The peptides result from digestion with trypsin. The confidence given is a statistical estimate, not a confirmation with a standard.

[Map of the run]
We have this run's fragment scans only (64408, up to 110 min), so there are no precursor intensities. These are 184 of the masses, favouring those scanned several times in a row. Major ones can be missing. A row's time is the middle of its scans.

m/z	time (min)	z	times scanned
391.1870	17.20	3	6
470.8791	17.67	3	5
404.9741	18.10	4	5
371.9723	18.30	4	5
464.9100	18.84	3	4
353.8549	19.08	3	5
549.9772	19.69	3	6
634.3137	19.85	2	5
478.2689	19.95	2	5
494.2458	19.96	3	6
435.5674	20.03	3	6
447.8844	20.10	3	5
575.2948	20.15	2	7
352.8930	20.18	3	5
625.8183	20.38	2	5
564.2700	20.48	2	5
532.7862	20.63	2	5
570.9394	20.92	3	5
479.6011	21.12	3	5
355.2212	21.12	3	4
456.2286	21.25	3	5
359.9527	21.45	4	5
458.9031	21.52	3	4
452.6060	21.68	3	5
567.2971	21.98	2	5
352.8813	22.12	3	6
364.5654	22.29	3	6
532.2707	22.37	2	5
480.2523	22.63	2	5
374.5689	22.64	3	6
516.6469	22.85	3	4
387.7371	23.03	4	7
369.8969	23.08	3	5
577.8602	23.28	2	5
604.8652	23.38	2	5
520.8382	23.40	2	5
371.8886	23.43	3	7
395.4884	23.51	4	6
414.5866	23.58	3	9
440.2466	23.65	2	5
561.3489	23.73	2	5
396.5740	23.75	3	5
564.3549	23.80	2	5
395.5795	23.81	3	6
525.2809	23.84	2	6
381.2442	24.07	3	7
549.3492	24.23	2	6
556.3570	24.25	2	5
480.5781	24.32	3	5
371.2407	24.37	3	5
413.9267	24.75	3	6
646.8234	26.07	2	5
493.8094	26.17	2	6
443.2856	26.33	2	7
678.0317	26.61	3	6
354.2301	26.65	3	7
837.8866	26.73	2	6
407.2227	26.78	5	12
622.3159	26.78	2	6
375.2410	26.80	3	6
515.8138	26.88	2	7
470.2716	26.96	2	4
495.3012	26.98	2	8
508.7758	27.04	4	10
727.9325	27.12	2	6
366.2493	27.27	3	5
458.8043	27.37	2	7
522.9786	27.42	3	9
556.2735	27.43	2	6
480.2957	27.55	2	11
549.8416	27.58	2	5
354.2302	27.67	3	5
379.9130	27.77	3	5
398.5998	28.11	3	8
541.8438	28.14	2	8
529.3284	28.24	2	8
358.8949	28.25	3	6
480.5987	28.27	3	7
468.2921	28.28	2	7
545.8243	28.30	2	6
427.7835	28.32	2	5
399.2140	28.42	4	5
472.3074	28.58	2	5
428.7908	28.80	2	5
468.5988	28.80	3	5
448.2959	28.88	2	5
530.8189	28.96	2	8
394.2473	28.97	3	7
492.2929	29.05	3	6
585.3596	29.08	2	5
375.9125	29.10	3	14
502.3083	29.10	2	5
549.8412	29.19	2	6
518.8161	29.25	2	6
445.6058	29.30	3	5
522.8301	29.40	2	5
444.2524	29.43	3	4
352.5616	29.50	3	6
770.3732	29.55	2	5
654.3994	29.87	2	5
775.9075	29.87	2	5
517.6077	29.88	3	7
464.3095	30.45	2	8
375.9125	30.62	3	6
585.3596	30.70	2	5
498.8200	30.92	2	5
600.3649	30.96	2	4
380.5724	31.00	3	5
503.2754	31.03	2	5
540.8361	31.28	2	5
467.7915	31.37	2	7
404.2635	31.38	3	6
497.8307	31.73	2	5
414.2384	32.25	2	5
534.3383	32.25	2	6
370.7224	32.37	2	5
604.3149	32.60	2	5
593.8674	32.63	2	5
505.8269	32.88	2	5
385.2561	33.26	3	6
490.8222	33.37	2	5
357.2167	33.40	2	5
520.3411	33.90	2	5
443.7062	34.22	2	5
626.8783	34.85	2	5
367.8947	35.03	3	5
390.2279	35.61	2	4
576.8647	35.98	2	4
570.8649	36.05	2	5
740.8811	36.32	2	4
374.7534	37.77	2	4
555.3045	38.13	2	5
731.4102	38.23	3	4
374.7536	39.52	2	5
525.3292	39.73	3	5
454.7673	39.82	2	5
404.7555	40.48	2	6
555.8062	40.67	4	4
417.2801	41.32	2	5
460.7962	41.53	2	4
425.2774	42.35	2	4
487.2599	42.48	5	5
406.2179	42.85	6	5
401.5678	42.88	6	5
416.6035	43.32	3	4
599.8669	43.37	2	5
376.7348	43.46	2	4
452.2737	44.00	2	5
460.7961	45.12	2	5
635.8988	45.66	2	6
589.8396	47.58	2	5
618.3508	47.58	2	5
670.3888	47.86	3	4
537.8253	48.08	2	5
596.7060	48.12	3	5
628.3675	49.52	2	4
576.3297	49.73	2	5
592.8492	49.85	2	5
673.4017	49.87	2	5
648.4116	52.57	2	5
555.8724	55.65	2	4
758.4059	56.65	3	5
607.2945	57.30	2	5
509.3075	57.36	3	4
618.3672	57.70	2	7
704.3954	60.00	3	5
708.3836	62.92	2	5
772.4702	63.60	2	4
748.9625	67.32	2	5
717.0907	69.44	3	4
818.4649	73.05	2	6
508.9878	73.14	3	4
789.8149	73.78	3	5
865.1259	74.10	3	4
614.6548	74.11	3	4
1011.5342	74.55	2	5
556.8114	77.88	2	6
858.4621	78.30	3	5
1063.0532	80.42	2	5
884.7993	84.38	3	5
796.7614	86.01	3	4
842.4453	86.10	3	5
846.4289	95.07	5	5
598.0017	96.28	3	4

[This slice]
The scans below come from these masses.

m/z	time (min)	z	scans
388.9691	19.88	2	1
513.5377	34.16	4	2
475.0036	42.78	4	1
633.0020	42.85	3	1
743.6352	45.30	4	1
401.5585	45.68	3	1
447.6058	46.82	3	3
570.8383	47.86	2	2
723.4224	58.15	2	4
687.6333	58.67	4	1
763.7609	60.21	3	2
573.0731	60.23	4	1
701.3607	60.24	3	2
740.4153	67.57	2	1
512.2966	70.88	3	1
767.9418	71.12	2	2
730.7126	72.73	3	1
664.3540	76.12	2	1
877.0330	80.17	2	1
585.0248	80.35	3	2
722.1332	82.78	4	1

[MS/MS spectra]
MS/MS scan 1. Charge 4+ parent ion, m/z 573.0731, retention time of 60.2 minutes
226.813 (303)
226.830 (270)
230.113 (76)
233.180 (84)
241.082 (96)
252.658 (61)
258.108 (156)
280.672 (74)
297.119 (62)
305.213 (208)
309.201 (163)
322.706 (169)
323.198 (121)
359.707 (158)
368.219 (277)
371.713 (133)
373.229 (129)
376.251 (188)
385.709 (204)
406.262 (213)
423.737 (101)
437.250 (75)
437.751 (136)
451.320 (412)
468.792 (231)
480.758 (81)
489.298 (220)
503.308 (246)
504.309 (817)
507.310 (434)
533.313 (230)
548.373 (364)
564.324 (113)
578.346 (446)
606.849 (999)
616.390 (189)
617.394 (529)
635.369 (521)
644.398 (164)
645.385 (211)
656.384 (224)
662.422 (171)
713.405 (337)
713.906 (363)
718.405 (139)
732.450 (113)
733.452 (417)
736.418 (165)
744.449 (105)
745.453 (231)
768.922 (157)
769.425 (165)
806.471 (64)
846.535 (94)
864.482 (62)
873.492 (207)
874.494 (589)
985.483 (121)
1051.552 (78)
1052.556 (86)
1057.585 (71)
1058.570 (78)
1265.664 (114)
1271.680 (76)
Putative peptide: (tmtpro)-TTAGTQNVFEISEK(tmtpro)R, 0.99
Marked peaks: 230.113 = internal TAG; 305.213 = whole tag; 406.262 = b1+; 468.792 = y5++; 489.298 = b2-H2O+; 507.310 = b2+; 533.313 = y6++; 578.346 = b3+; 606.849 = y7++; 635.369 = b4+; 656.384 = y8++; 713.405 = y9++; 713.906 = y9++ iso1; 718.405 = b5-H2O+; 736.418 = b5+; 768.922 = y10-NH3++; 769.425 = y10-NH3++ iso1; 806.471 = y4-NH3+; 864.482 = b6+

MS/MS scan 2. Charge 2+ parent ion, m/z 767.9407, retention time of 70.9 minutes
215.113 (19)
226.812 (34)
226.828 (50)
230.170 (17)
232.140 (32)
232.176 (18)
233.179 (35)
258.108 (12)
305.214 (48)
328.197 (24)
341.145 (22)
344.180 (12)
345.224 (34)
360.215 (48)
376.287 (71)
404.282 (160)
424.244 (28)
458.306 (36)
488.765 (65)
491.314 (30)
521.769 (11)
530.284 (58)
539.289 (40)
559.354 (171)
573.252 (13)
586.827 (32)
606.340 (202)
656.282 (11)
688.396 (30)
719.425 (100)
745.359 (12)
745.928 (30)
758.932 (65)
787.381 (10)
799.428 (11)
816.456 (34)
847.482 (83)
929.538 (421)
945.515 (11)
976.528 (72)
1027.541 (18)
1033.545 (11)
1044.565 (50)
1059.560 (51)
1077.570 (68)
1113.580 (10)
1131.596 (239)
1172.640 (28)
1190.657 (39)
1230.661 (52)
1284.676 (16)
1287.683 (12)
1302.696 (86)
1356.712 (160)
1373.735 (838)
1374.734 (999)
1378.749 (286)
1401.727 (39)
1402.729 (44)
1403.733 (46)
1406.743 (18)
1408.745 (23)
Putative peptide: (tmtpro)-VSDLQETLIGR, 0.99
Marked peaks: 215.113 = y2-NH3+; 232.140 = y2+; 305.214 = whole tag; 328.197 = y3-NH3+; 344.180 = internal ETL; 345.224 = y3+; 376.287 = a1+; 404.282 = b1+; 458.306 = y4+; 491.314 = b2+; 559.354 = y5+; 606.340 = b3+; 688.396 = y6+; 719.425 = b4+; 758.932 = parent-H2O++; 799.428 = y7-NH3+; 816.456 = y7+; 847.482 = b5+; 929.538 = y8+; 976.528 = b6+; 1027.541 = y9-NH3+; 1044.565 = y9+; 1059.560 = b7-H2O+; 1077.570 = b7+; 1113.580 = y10-H2O+; 1131.596 = y10+; 1172.640 = b8-H2O+; 1190.657 = b8+

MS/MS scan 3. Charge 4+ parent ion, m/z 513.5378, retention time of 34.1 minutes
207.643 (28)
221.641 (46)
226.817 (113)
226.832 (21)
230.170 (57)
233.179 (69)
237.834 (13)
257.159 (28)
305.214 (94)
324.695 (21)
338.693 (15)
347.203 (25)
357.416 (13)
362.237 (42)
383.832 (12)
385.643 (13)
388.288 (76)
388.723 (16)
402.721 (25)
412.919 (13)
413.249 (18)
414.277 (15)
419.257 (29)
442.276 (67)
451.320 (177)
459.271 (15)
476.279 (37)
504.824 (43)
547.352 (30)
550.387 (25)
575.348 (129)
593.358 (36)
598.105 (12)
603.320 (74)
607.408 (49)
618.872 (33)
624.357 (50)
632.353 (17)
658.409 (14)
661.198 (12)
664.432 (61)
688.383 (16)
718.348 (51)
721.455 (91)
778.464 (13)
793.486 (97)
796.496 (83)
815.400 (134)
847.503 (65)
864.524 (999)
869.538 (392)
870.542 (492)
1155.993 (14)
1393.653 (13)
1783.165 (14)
Putative peptide: (tmtpro)-HAYQK(tmtpro)PDGSVGQR, 0.90
Marked peaks: 221.641 = b1++; 257.159 = b2++; 305.214 = whole tag; 338.693 = b3++; 402.721 = b4++; 412.919 = b5+++; 414.277 = a1+; 442.276 = b1+; 459.271 = y4+; 603.320 = y6+; 618.872 = b5++; 624.357 = y9++; 688.383 = y10++; 718.348 = y7+; 815.400 = y8+

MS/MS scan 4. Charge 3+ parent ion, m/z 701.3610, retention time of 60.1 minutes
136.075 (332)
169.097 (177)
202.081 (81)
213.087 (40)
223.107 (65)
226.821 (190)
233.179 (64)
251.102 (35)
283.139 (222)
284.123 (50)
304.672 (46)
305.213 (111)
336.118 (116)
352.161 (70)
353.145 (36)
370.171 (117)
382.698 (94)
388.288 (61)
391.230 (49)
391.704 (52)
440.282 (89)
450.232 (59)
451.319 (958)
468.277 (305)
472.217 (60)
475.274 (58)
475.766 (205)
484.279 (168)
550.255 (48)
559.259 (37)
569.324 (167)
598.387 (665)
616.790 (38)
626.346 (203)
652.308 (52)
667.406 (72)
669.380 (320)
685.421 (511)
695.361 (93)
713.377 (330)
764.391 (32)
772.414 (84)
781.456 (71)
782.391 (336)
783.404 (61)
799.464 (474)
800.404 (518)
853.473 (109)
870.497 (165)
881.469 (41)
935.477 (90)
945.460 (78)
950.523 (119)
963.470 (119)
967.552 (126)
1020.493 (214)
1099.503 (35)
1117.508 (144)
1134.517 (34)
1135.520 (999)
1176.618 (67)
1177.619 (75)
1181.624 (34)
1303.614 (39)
Putative peptide: (tmtpro)-YTGSSYGDPANSFK(tmtpro), 0.99
Marked peaks: 136.075 = Y immonium; 169.097 = internal PA; 202.081 = internal NS; 213.087 = internal DP; 223.107 = internal SY-CO; 251.102 = internal SY; 283.139 = internal PAN; 284.123 = internal DPA; 305.213 = whole tag; 336.118 = internal YGD; 370.171 = internal PANS; 391.230 = y4-H2O++; 440.282 = a1+; 451.319 = y1+; 468.277 = b1+; 475.274 = y6-H2O++; 475.766 = y6-NH3++; 484.279 = y6++; 569.324 = b2+; 598.387 = y2+; 626.346 = b3+; 667.406 = y3-H2O+; 685.421 = y3+; 713.377 = b4+; 772.414 = a5+; 781.456 = y4-H2O+; 782.391 = b5-H2O+; 799.464 = y4+; 800.404 = b5+; 853.473 = y5-NH3+; 870.497 = y5+; 935.477 = a6+; 945.460 = b6-H2O+; 950.523 = y6-NH3+; 963.470 = b6+; 967.552 = y6+; 1020.493 = b7+; 1117.508 = b8-H2O+; 1135.520 = b8+; 1303.614 = b10+

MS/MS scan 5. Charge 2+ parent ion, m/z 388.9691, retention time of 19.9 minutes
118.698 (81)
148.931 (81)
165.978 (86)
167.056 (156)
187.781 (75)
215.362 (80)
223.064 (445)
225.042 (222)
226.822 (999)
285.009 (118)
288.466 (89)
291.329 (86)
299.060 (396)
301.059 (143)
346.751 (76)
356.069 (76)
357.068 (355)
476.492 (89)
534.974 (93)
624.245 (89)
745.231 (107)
Putative peptide: unknown

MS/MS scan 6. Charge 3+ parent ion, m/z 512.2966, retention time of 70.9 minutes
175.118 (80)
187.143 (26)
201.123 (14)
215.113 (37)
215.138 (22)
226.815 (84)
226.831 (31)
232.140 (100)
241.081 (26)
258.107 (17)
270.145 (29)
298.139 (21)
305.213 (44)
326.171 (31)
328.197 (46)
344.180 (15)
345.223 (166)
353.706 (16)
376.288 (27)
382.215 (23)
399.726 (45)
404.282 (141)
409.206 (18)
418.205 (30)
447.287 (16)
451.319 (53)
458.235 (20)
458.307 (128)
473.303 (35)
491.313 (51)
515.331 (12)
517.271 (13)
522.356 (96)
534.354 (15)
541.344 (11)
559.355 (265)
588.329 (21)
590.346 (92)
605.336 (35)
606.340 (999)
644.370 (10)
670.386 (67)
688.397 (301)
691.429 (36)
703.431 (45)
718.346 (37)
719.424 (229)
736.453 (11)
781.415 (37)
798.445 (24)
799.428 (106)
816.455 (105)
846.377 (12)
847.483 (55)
The same neutral mass as scan 2, at another charge and at about the same time. The peaks in common include that scan's b4+, b5+, y2+, y3+, y4+, y5+, y6+ and y7+.
Putative peptide: (tmtpro)-VSDLQETLIGR, 0.99
Marked peaks: 175.118 = y1+; 187.143 = internal TL-CO; 215.113 = y2-NH3+; 215.138 = internal TL; 232.140 = y2+; 258.107 = internal QE; 305.213 = whole tag; 326.171 = internal ETL-H2O; 328.197 = y3-NH3+; 344.180 = internal ETL; 345.223 = y3+; 376.288 = a1+; 399.726 = y7-H2O++; 404.282 = b1+; 458.307 = y4+; 473.303 = b2-H2O+; 491.313 = b2+; 541.344 = y5-H2O+; 559.355 = y5+; 588.329 = b3-H2O+; 606.340 = b3+; 670.386 = y6-H2O+; 688.397 = y6+; 691.429 = a4+; 719.424 = b4+; 798.445 = y7-H2O+; 799.428 = y7-NH3+; 816.455 = y7+; 847.483 = b5+
Looks chimeric with: (tmtpro)-AVDLISNVAGDR, 3+, precursor 511.96. Ions: 418.205 = y4+; 517.271 = y5+; 590.346 = b3+; 703.431 = b4+; 718.346 = y7+

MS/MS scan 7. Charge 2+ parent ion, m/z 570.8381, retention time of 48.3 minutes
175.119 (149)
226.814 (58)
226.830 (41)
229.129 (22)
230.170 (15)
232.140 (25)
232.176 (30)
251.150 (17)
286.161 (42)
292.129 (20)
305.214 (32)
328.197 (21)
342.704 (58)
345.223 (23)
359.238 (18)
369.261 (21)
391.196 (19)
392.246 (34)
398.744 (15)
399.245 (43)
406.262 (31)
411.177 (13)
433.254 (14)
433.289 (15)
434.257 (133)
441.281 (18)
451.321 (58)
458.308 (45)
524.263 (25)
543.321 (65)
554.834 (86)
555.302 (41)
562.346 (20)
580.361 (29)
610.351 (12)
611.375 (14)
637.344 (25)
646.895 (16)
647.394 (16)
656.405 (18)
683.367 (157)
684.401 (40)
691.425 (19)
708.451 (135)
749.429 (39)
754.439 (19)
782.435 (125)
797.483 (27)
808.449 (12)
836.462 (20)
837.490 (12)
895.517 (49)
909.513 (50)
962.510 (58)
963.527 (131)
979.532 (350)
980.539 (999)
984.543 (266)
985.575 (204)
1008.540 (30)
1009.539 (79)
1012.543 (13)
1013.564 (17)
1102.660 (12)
Putative peptide: (tmtpro)-SYQVIAR, 0.65; else (tmtpro)-SYQVLAR, 0.35
Marked peaks for the first candidate: 175.119 = y1+; 229.129 = y2-NH3+; 305.214 = whole tag; 359.238 = y3+; 392.246 = b1+; 441.281 = y4-NH3+; 458.308 = y4+; 683.367 = b3+; 749.429 = y6+; 754.439 = a4+; 782.435 = b4+; 895.517 = b5+

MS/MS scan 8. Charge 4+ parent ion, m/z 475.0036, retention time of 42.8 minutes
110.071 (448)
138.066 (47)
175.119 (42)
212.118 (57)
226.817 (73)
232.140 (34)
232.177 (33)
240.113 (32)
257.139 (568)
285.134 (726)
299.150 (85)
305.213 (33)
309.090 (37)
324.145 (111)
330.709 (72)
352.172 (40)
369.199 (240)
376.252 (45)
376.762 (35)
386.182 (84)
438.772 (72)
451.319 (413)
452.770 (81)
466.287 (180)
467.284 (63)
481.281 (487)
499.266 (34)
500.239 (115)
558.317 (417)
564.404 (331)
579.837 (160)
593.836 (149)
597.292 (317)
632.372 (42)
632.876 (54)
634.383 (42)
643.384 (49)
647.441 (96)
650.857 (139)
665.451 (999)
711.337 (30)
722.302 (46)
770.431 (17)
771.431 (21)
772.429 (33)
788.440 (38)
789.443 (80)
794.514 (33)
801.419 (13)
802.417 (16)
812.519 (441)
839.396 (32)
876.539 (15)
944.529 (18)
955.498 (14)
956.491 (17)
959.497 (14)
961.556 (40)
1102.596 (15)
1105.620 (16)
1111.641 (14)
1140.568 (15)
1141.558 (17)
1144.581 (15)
Putative peptide: (tmtpro)-RAGAPFGPGANPMHGR, 0.98
Marked peaks: 110.071 = H immonium; 175.119 = y1+; 232.140 = y2+; 299.150 = y5++; 305.213 = whole tag; 330.709 = b4++; 352.172 = y3-NH3+; 369.199 = y3+; 452.770 = b6++; 481.281 = b7++; 500.239 = y4+; 558.317 = b9++; 593.836 = b10++; 597.292 = y5+; 643.384 = b4-NH3+; 650.857 = b11++; 711.337 = y6+; 839.396 = y8+; 944.529 = b7-NH3+; 961.556 = b7+

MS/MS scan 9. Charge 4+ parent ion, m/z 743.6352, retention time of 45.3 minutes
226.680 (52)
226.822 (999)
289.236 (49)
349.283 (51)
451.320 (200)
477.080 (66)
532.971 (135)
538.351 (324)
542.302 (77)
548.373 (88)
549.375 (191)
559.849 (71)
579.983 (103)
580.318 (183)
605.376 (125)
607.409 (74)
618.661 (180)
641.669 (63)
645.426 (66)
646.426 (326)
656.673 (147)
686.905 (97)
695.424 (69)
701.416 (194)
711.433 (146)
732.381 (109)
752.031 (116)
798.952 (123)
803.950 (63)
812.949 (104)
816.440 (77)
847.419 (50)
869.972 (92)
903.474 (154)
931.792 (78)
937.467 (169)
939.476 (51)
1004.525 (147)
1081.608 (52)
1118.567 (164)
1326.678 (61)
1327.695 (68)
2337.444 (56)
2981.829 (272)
Putative peptide: (tmtpro)-K(tmtpro)GNTSLYDHNDNTSDYSK(tmtpro), 0.99
Marked peaks: 451.320 = y1+; 538.351 = y2+; 542.302 = b9+++; 580.318 = b10+++; 605.376 = b6++; 618.661 = b11+++; 656.673 = b12+++; 686.905 = b7++; 701.416 = y3+; 803.950 = b9-H2O++; 812.949 = b9++; 816.440 = y4+; 869.972 = b10++; 903.474 = y5+; 1004.525 = y6+; 1118.567 = y7+

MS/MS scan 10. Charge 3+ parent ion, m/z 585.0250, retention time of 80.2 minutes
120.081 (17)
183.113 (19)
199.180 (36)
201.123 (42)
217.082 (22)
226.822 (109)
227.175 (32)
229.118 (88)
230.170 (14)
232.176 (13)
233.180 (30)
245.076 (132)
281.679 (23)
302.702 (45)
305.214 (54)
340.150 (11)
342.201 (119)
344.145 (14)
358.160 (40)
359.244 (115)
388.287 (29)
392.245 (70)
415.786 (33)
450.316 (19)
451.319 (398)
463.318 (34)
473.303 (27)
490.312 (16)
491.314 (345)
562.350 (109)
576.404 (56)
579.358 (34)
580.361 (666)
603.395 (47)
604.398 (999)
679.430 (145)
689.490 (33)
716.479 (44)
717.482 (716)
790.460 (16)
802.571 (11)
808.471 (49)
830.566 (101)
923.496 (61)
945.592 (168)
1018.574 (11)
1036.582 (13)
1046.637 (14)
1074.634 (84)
Putative peptide: (tmtpro)-SVILLDEVEK(tmtpro), 0.99
Marked peaks: 199.180 = internal IL-CO; 201.123 = internal LD-CO; 217.082 = internal DE-CO; 227.175 = internal IL; 229.118 = internal LD; 245.076 = internal DE; 281.679 = y2-H2O++; 305.214 = whole tag; 340.150 = internal LDE-H2O; 342.201 = internal LLD; 344.145 = internal DEV; 358.160 = internal LDE; 392.245 = b1+; 451.319 = y1+; 463.318 = a2+; 473.303 = b2-H2O+; 491.314 = b2+; 562.350 = y2-H2O+; 576.404 = a3+; 580.361 = y2+; 604.398 = b3+; 679.430 = y3+; 689.490 = a4+; 717.482 = b4+; 790.460 = y4-H2O+; 802.571 = a5+; 808.471 = y4+; 830.566 = b5+; 923.496 = y5+; 945.592 = b6+; 1018.574 = y6-H2O+; 1036.582 = y6+; 1046.637 = a7+; 1074.634 = b7+

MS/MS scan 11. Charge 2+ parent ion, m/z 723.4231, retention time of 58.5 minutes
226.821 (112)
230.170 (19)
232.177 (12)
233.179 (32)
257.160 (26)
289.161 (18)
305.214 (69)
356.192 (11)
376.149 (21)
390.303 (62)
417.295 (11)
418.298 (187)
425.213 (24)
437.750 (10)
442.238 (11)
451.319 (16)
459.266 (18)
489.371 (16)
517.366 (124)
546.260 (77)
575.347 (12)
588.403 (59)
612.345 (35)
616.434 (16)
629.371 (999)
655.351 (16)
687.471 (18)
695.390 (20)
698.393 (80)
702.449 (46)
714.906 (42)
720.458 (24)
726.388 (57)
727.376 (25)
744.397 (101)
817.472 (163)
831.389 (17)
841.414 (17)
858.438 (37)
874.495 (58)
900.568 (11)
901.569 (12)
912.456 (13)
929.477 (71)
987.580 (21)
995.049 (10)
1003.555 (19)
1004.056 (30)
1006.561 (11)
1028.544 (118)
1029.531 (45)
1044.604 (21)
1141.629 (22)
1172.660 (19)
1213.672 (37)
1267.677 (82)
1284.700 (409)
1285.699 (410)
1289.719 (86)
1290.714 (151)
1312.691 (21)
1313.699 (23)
Putative peptide: (tmtpro)-LVANN(deam)GLGQVR, 0.99
Marked peaks: 257.160 = y2-NH3+; 305.214 = whole tag; 356.192 = internal GLGQ; 390.303 = a1+; 418.298 = b1+; 442.238 = y4-NH3+; 459.266 = y4+; 489.371 = a2+; 517.366 = b2+; 588.403 = b3+; 612.345 = y6-NH3+; 629.371 = y6+; 702.449 = b4+; 714.906 = parent-NH3++; 727.376 = y7-NH3+; 744.397 = y7+; 817.472 = b5+; 841.414 = y8-NH3+; 858.438 = y8+; 874.495 = b6+; 912.456 = y9-NH3+; 929.477 = y9+; 987.580 = b7+; 1028.544 = y10+; 1044.604 = b8+; 1172.660 = b9+

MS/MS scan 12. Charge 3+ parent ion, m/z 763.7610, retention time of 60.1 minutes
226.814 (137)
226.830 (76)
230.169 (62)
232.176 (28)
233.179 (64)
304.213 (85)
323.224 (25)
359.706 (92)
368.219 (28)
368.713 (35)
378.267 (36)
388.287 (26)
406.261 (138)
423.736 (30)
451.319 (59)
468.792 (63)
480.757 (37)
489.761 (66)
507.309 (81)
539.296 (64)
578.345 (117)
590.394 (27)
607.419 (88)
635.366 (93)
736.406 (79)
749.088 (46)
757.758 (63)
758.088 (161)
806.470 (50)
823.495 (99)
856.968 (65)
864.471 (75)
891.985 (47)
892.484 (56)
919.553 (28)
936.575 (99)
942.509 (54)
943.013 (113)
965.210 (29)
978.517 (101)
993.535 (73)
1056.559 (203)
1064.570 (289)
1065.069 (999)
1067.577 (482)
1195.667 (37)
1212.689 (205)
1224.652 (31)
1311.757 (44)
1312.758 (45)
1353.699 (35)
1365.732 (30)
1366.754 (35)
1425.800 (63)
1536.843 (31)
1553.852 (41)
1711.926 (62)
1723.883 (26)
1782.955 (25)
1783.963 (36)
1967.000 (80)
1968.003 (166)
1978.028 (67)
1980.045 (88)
Same neutral mass as scan 1, at another charge and at about the same time. Shared peaks include that scan's b1+, b2+, b3+, b4+, b6+ and y5++.
Putative peptide: (tmtpro)-TTAGTQNVFEISEK(tmtpro)R, 0.99
Marked peaks: 304.213 = y2++; 378.267 = a1+; 406.261 = b1+; 468.792 = y5++; 507.309 = b2+; 578.345 = b3+; 590.394 = y2-NH3+; 607.419 = y2+; 635.366 = b4+; 757.758 = parent-H2O+++; 758.088 = parent-NH3+++; 806.470 = y4-NH3+; 823.495 = y4+; 864.471 = b6+; 891.985 = y13++; 892.484 = y13++ iso1; 919.553 = y5-NH3+; 936.575 = y5+; 942.509 = y14++; 943.013 = y14++ iso1; 978.517 = b7+; 1195.667 = y7-NH3+; 1212.689 = y7+; 1224.652 = b9+; 1311.757 = y8+; 1312.758 = y8+ iso1; 1353.699 = b10+; 1425.800 = y9+; 1536.843 = y10-NH3+; 1553.852 = y10+; 1711.926 = y12+; 1782.955 = y13+; 1783.963 = y13+ iso1

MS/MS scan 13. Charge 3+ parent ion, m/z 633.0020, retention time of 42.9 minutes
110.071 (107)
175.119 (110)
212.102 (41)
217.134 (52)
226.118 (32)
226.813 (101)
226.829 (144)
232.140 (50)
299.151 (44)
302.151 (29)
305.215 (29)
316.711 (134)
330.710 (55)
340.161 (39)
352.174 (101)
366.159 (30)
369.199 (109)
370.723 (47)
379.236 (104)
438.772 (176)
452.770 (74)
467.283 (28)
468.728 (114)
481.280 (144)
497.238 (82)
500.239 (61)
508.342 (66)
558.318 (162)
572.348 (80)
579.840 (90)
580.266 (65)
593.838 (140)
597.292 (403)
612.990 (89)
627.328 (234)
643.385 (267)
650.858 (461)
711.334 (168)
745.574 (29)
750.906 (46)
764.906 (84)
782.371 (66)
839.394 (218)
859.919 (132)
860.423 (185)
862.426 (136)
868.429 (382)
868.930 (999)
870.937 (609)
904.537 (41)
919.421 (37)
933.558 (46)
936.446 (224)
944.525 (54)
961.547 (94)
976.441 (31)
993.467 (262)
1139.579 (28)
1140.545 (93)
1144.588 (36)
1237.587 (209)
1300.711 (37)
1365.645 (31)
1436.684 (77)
The same neutral mass as scan 8, in a different charge state and at about the same time. Shared peaks include that scan's y1+, y2+, y3+, y4+, y5+, y5++, y6+ and y8+.
Putative peptide: (tmtpro)-RAGAPFGPGANPMHGR, 0.99
Marked peaks: 110.071 = H immonium; 175.119 = y1+; 212.102 = internal NP; 226.118 = internal GAP; 232.140 = y2+; 299.151 = y5++; 302.151 = internal PFG; 305.215 = whole tag; 330.710 = b4++; 340.161 = internal PGAN; 352.174 = y3-NH3+; 366.159 = internal PMH; 369.199 = y3+; 370.723 = b5-NH3++; 379.236 = b5++; 452.770 = b6++; 468.728 = y9++; 481.280 = b7++; 497.238 = y10++; 500.239 = y4+; 558.318 = b9++; 572.348 = b3-NH3+; 580.266 = y5-NH3+; 593.838 = b10++; 597.292 = y5+; 627.328 = parent-NH3+++; 643.385 = b4-NH3+; 650.858 = b11++; 711.334 = y6+; 764.906 = b13++; 782.371 = y7+; 839.394 = y8+; 904.537 = b6+; 919.421 = y9-NH3+; 933.558 = a7+; 936.446 = y9+; 944.525 = b7-NH3+; 961.547 = b7+; 976.441 = y10-NH3+; 993.467 = y10+; 1140.545 = y11+; 1237.587 = y12+; 1300.711 = b11+; 1365.645 = y14+; 1436.684 = y15+

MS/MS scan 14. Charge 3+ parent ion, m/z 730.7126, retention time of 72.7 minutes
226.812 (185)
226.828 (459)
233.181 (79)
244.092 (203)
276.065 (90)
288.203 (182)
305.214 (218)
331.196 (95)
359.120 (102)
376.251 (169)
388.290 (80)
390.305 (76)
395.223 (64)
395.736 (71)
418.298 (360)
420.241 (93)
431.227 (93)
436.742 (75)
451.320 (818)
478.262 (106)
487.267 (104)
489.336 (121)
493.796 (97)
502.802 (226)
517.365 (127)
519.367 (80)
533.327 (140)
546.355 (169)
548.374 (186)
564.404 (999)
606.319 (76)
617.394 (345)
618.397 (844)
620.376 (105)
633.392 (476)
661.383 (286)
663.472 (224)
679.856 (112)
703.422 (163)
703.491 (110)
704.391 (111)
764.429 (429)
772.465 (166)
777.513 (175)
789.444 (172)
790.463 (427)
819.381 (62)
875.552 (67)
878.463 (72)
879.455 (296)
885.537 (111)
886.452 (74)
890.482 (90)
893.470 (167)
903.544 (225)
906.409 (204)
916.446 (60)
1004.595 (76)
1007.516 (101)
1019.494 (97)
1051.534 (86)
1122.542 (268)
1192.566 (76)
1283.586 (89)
Putative peptide: (tmtpro)-LGGTMDQDC(cam)MNVLK(tmtpro), 0.99
Marked peaks: 305.214 = whole tag; 359.120 = internal DQD; 390.305 = a1+; 418.298 = b1+; 451.320 = y1+; 564.404 = y2+; 633.392 = b4+; 663.472 = y3+; 764.429 = b5+; 777.513 = y4+; 879.455 = b6+; 1007.516 = b7+; 1122.542 = b8+

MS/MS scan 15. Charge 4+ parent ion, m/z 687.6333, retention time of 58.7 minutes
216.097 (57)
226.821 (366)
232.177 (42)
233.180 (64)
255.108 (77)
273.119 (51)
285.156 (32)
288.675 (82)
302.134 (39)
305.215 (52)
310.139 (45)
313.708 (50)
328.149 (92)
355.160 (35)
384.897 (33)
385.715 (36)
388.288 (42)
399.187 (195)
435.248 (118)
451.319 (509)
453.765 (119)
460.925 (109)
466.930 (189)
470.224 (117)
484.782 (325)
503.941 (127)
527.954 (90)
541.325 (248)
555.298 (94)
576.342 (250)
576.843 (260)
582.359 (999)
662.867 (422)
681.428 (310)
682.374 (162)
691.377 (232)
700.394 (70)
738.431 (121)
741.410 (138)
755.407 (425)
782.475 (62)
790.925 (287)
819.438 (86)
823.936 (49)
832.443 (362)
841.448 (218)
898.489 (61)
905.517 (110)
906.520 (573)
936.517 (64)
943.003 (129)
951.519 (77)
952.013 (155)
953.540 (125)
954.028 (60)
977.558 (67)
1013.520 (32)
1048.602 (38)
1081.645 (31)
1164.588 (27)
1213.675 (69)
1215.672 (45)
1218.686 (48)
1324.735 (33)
Putative peptide: (tmtpro)-RN(deam)GHVVIAGDGQATLGNTVMK(tmtpro), 0.99
Marked peaks: 216.097 = internal NT; 255.108 = internal GNT-H2O; 273.119 = internal GNT; 285.156 = internal LGN; 288.675 = b2++; 305.215 = whole tag; 384.897 = b8+++; 385.715 = b4++; 435.248 = b5++; 451.319 = y1+; 484.782 = b6++; 503.941 = b12+++; 541.325 = b7++; 576.342 = b2+; 576.843 = b8++; 582.359 = y2+; 662.867 = b10++; 681.428 = y3+; 682.374 = b11-H2O++; 691.377 = b11++; 755.407 = b12++; 782.475 = y4+; 790.925 = b13++; 832.443 = b14-H2O++; 841.448 = b14++; 936.517 = y6-NH3+; 953.540 = y6+; 1081.645 = b7+; 1324.735 = b10+

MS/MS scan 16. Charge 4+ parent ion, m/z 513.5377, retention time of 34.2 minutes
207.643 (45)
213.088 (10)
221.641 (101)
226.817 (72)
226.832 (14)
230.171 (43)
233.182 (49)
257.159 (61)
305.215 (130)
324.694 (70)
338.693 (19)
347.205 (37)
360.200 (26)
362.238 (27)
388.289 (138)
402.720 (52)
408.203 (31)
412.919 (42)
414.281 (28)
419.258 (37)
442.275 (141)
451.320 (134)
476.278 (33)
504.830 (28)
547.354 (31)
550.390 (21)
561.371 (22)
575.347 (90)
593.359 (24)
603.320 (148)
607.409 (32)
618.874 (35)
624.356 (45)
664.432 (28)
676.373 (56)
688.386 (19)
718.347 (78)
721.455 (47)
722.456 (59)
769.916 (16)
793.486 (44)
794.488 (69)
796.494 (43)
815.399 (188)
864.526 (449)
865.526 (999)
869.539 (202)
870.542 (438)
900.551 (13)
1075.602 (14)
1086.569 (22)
Same precursor as scan 3 and at about the same time. Shared peaks include that scan's b4++, b5++, b5+++, y6+, y7+, y8+, y9++ and y10++.
Putative peptide: (tmtpro)-HAYQK(tmtpro)PDGSVGQR, 0.99
Marked peaks: 221.641 = b1++; 257.159 = b2++; 305.215 = whole tag; 338.693 = b3++; 360.200 = y3+; 402.720 = b4++; 408.203 = y8++; 412.919 = b5+++; 414.281 = a1+; 442.275 = b1+; 603.320 = y6+; 618.874 = b5++; 624.356 = y9++; 676.373 = b3+; 688.386 = y10++; 718.347 = y7+; 769.916 = y11++; 815.399 = y8+

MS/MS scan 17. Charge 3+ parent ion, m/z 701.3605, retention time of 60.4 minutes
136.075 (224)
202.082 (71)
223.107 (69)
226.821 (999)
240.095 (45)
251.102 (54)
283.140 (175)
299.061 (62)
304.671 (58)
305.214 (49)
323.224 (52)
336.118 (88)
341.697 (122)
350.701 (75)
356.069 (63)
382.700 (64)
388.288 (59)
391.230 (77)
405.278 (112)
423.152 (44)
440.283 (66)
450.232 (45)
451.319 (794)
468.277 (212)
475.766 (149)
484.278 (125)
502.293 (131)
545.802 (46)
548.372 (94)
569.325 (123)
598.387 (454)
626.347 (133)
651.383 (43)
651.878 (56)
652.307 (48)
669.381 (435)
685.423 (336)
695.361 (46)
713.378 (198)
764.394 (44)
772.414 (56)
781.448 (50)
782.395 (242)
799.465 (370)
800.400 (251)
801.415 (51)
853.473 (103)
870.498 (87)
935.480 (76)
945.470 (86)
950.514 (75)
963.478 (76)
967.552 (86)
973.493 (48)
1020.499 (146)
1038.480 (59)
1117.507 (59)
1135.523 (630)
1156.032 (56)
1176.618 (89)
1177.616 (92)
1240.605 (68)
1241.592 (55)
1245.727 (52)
Same precursor as scan 4 and at about the same time. The peaks in common include that scan's b8+, y1+, y2+, y3+, y4+, y5+, y6+ and y6++.
Putative peptide: (tmtpro)-YTGSSYGDPANSFK(tmtpro), 0.99
Marked peaks: 136.075 = Y immonium; 202.082 = internal NS; 223.107 = internal SY-CO; 251.102 = internal SY; 283.140 = internal PAN; 305.214 = whole tag; 336.118 = internal YGD; 391.230 = y4-H2O++; 423.152 = internal SYGD; 440.283 = a1+; 451.319 = y1+; 468.277 = b1+; 475.766 = y6-NH3++; 484.278 = y6++; 569.325 = b2+; 598.387 = y2+; 626.347 = b3+; 685.423 = y3+; 713.378 = b4+; 781.448 = y4-H2O+; 782.395 = b5-H2O+; 799.465 = y4+; 853.473 = y5-NH3+; 870.498 = y5+; 935.480 = a6+; 945.470 = b6-H2O+; 963.478 = b6+; 967.552 = y6+; 1020.499 = b7+; 1117.507 = b8-H2O+; 1135.523 = b8+

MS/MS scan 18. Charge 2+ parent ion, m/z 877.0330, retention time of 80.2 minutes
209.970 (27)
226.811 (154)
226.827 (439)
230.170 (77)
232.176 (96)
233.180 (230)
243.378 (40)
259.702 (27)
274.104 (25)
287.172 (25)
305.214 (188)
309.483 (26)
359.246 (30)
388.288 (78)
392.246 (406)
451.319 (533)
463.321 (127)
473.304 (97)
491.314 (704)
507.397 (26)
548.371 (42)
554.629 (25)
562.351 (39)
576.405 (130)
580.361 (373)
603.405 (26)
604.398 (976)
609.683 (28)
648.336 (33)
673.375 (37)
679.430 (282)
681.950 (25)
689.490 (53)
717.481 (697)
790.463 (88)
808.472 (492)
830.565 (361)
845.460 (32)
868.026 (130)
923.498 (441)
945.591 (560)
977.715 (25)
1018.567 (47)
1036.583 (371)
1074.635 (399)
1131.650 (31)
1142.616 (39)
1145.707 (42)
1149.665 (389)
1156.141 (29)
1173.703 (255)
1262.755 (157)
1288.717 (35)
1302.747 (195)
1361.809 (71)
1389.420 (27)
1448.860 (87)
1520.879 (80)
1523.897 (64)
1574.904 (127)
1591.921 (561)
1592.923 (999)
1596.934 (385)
The same neutral mass as scan 10, in a different charge state and at about the same time. Shared peaks include scan 10's b6+, b7+, y1+, y2+, y3+, y4+, y5+ and y6+.
Putative peptide: (tmtpro)-SVILLDEVEK(tmtpro), 0.99
Marked peaks: 305.214 = whole tag; 392.246 = b1+; 451.319 = y1+; 463.321 = a2+; 473.304 = b2-H2O+; 491.314 = b2+; 562.351 = y2-H2O+; 576.405 = a3+; 580.361 = y2+; 604.398 = b3+; 679.430 = y3+; 689.490 = a4+; 717.481 = b4+; 790.463 = y4-H2O+; 808.472 = y4+; 830.565 = b5+; 868.026 = parent-H2O++; 923.498 = y5+; 945.591 = b6+; 1018.567 = y6-H2O+; 1036.583 = y6+; 1074.635 = b7+; 1131.650 = y7-H2O+; 1145.707 = a8+; 1149.665 = y7+; 1173.703 = b8+; 1262.755 = y8+; 1302.747 = b9+; 1361.809 = y9+

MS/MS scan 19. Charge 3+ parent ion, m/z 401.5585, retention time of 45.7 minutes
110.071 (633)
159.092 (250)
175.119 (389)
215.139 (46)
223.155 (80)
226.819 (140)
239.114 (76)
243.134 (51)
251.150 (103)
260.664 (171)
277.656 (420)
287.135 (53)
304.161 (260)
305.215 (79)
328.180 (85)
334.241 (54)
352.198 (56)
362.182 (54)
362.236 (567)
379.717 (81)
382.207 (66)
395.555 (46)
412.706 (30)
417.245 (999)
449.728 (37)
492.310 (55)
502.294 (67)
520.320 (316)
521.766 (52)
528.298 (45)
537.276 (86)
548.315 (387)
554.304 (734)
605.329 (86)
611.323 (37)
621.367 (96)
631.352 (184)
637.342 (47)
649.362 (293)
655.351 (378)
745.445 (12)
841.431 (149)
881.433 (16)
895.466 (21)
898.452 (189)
Putative peptide: (tmtpro)-GWTHLER, 0.99
Marked peaks: 110.071 = H immonium; 159.092 = W immonium; 175.119 = y1+; 215.139 = internal LE-CO; 223.155 = internal HL-CO; 239.114 = internal TH; 243.134 = internal LE; 251.150 = internal HL; 277.656 = y4++; 287.135 = y2-NH3+; 304.161 = y2+; 305.215 = whole tag; 328.180 = y5++; 334.241 = a1+; 352.198 = internal THL; 362.236 = b1+; 395.555 = parent-H2O+++; 412.706 = y6-NH3++; 417.245 = y3+; 520.320 = a2+; 537.276 = y4-NH3+; 548.315 = b2+; 554.304 = y4+; 621.367 = a3+; 631.352 = b3-H2O+; 637.342 = y5-H2O+; 649.362 = b3+; 655.351 = y5+; 841.431 = y6+

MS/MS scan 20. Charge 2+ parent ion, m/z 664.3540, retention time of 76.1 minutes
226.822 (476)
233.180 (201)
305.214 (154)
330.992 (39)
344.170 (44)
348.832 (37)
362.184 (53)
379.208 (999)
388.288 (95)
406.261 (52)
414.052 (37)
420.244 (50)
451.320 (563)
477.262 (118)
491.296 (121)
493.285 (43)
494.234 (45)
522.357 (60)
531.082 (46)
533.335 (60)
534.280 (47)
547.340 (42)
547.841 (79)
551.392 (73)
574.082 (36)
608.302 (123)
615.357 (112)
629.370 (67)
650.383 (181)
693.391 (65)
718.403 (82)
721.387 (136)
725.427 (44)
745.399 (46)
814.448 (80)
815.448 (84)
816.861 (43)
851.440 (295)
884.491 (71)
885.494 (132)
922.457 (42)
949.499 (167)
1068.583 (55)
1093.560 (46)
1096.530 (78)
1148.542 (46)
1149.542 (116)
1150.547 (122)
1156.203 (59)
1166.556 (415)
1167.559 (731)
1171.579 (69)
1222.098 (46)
Putative peptide: (tmtpro)-GDMLLDGFR, 0.75
Marked peaks: 305.214 = whole tag; 362.184 = y3-NH3+; 379.208 = y3+; 477.262 = b2+; 494.234 = y4+; 608.302 = b3+; 693.391 = a4+; 721.387 = b4+; 851.440 = y7+; 949.499 = b6+

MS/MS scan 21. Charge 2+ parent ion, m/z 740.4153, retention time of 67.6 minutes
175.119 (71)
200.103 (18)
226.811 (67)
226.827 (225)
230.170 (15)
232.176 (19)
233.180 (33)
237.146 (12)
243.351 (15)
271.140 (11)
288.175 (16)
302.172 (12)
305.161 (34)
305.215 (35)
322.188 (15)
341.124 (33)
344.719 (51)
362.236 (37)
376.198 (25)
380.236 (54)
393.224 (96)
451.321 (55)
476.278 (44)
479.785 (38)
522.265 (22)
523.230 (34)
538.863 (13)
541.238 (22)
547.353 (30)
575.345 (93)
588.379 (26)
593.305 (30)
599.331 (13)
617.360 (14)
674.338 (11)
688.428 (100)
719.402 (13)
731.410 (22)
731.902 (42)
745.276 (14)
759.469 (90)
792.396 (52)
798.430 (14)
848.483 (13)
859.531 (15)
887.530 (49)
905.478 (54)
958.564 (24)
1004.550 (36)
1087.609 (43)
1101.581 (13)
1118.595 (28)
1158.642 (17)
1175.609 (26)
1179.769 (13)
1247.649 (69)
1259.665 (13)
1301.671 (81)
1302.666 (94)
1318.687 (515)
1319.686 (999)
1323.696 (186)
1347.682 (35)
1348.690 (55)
Putative peptide: (tmtpro)-GNVLAQAEAFR, 0.99
Marked peaks: 175.119 = y1+; 271.140 = internal AQA; 305.161 = y2-NH3+; 305.215 = whole tag; 322.188 = y2+; 362.236 = b1+; 376.198 = y3-NH3+; 393.224 = y3+; 476.278 = b2+; 522.265 = y4+; 547.353 = a3+; 575.345 = b3+; 593.305 = y5+; 688.428 = b4+; 731.410 = parent-H2O++; 731.902 = parent-NH3++; 759.469 = b5+; 792.396 = y7+; 859.531 = a6+; 887.530 = b6+; 905.478 = y8+; 958.564 = b7+; 1004.550 = y9+; 1087.609 = b8+; 1101.581 = y10-NH3+; 1118.595 = y10+; 1158.642 = b9+

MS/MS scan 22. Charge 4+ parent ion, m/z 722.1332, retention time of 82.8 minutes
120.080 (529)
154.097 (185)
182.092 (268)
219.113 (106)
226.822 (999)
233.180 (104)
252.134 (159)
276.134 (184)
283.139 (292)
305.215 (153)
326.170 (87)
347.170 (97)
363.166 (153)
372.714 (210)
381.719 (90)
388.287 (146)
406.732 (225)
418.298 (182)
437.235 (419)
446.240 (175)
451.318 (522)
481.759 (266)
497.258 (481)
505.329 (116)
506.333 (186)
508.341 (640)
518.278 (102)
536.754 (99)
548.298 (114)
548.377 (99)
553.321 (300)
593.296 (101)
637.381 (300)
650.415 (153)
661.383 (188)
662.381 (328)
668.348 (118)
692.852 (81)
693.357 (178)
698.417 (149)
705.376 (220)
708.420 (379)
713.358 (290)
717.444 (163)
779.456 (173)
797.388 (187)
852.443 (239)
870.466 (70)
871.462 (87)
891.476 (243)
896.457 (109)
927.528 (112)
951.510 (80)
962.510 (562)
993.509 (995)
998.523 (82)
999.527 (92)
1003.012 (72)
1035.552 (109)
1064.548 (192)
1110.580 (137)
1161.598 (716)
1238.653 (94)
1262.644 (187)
Putative peptide: no confident match
Some peaks fit a peptide that may have been co-isolated: (tmtpro)-QDLTEAFQFAAEGK(tmtpro), 3+, precursor 721.72. Ions: 451.318 = y1+; 508.341 = y2+; 548.298 = b2+; 637.381 = y3+; 661.383 = b3+; 708.420 = y4+; 779.456 = y5+; 891.476 = b5+; 962.510 = b6+

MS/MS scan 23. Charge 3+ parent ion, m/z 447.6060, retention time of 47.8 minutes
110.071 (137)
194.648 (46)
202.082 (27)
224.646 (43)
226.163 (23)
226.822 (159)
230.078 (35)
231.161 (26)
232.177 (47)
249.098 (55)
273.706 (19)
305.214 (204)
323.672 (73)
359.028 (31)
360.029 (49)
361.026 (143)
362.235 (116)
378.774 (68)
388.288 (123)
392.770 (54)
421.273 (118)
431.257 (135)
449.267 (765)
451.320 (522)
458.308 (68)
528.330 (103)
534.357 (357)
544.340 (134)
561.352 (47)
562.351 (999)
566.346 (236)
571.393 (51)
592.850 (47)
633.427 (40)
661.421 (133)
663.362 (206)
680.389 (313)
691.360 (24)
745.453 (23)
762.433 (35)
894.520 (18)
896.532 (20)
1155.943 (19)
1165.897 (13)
Putative peptide: (tmtpro)-GSLVNDK(tmtpro), 0.98
Marked peaks: 202.082 = internal ND-CO; 226.163 = y1++; 230.078 = internal ND; 305.214 = whole tag; 362.235 = b1+; 421.273 = a2+; 431.257 = b2-H2O+; 449.267 = b2+; 451.320 = y1+; 534.357 = a3+; 544.340 = b3-H2O+; 562.351 = b3+; 566.346 = y2+; 633.427 = a4+; 661.421 = b4+; 663.362 = y3-NH3+; 680.389 = y3+; 762.433 = y4-NH3+

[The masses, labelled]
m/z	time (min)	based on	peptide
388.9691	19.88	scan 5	unknown
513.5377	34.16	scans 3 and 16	(tmtpro)-HAYQK(tmtpro)PDGSVGQR
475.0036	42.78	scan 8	(tmtpro)-RAGAPFGPGANPMHGR
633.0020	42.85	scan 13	(tmtpro)-RAGAPFGPGANPMHGR
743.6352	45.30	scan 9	(tmtpro)-K(tmtpro)GNTSLYDHNDNTSDYSK(tmtpro)
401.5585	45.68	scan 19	(tmtpro)-GWTHLER
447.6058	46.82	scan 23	(tmtpro)-GSLVNDK(tmtpro)
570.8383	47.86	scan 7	(tmtpro)-SYQVIAR (I or L uncertain)
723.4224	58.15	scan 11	(tmtpro)-LVANN(deam)GLGQVR
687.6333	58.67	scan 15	(tmtpro)-RN(deam)GHVVIAGDGQATLGNTVMK(tmtpro)
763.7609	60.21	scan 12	(tmtpro)-TTAGTQNVFEISEK(tmtpro)R
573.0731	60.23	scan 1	(tmtpro)-TTAGTQNVFEISEK(tmtpro)R
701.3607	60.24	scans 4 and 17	(tmtpro)-YTGSSYGDPANSFK(tmtpro)
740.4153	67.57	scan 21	(tmtpro)-GNVLAQAEAFR
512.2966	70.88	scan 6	(tmtpro)-VSDLQETLIGR
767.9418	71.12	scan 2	(tmtpro)-VSDLQETLIGR
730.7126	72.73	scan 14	(tmtpro)-LGGTMDQDC(cam)MNVLK(tmtpro)
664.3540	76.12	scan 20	(tmtpro)-GDMLLDGFR (uncertain)
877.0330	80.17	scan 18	(tmtpro)-SVILLDEVEK(tmtpro)
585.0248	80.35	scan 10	(tmtpro)-SVILLDEVEK(tmtpro)
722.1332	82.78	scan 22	unknown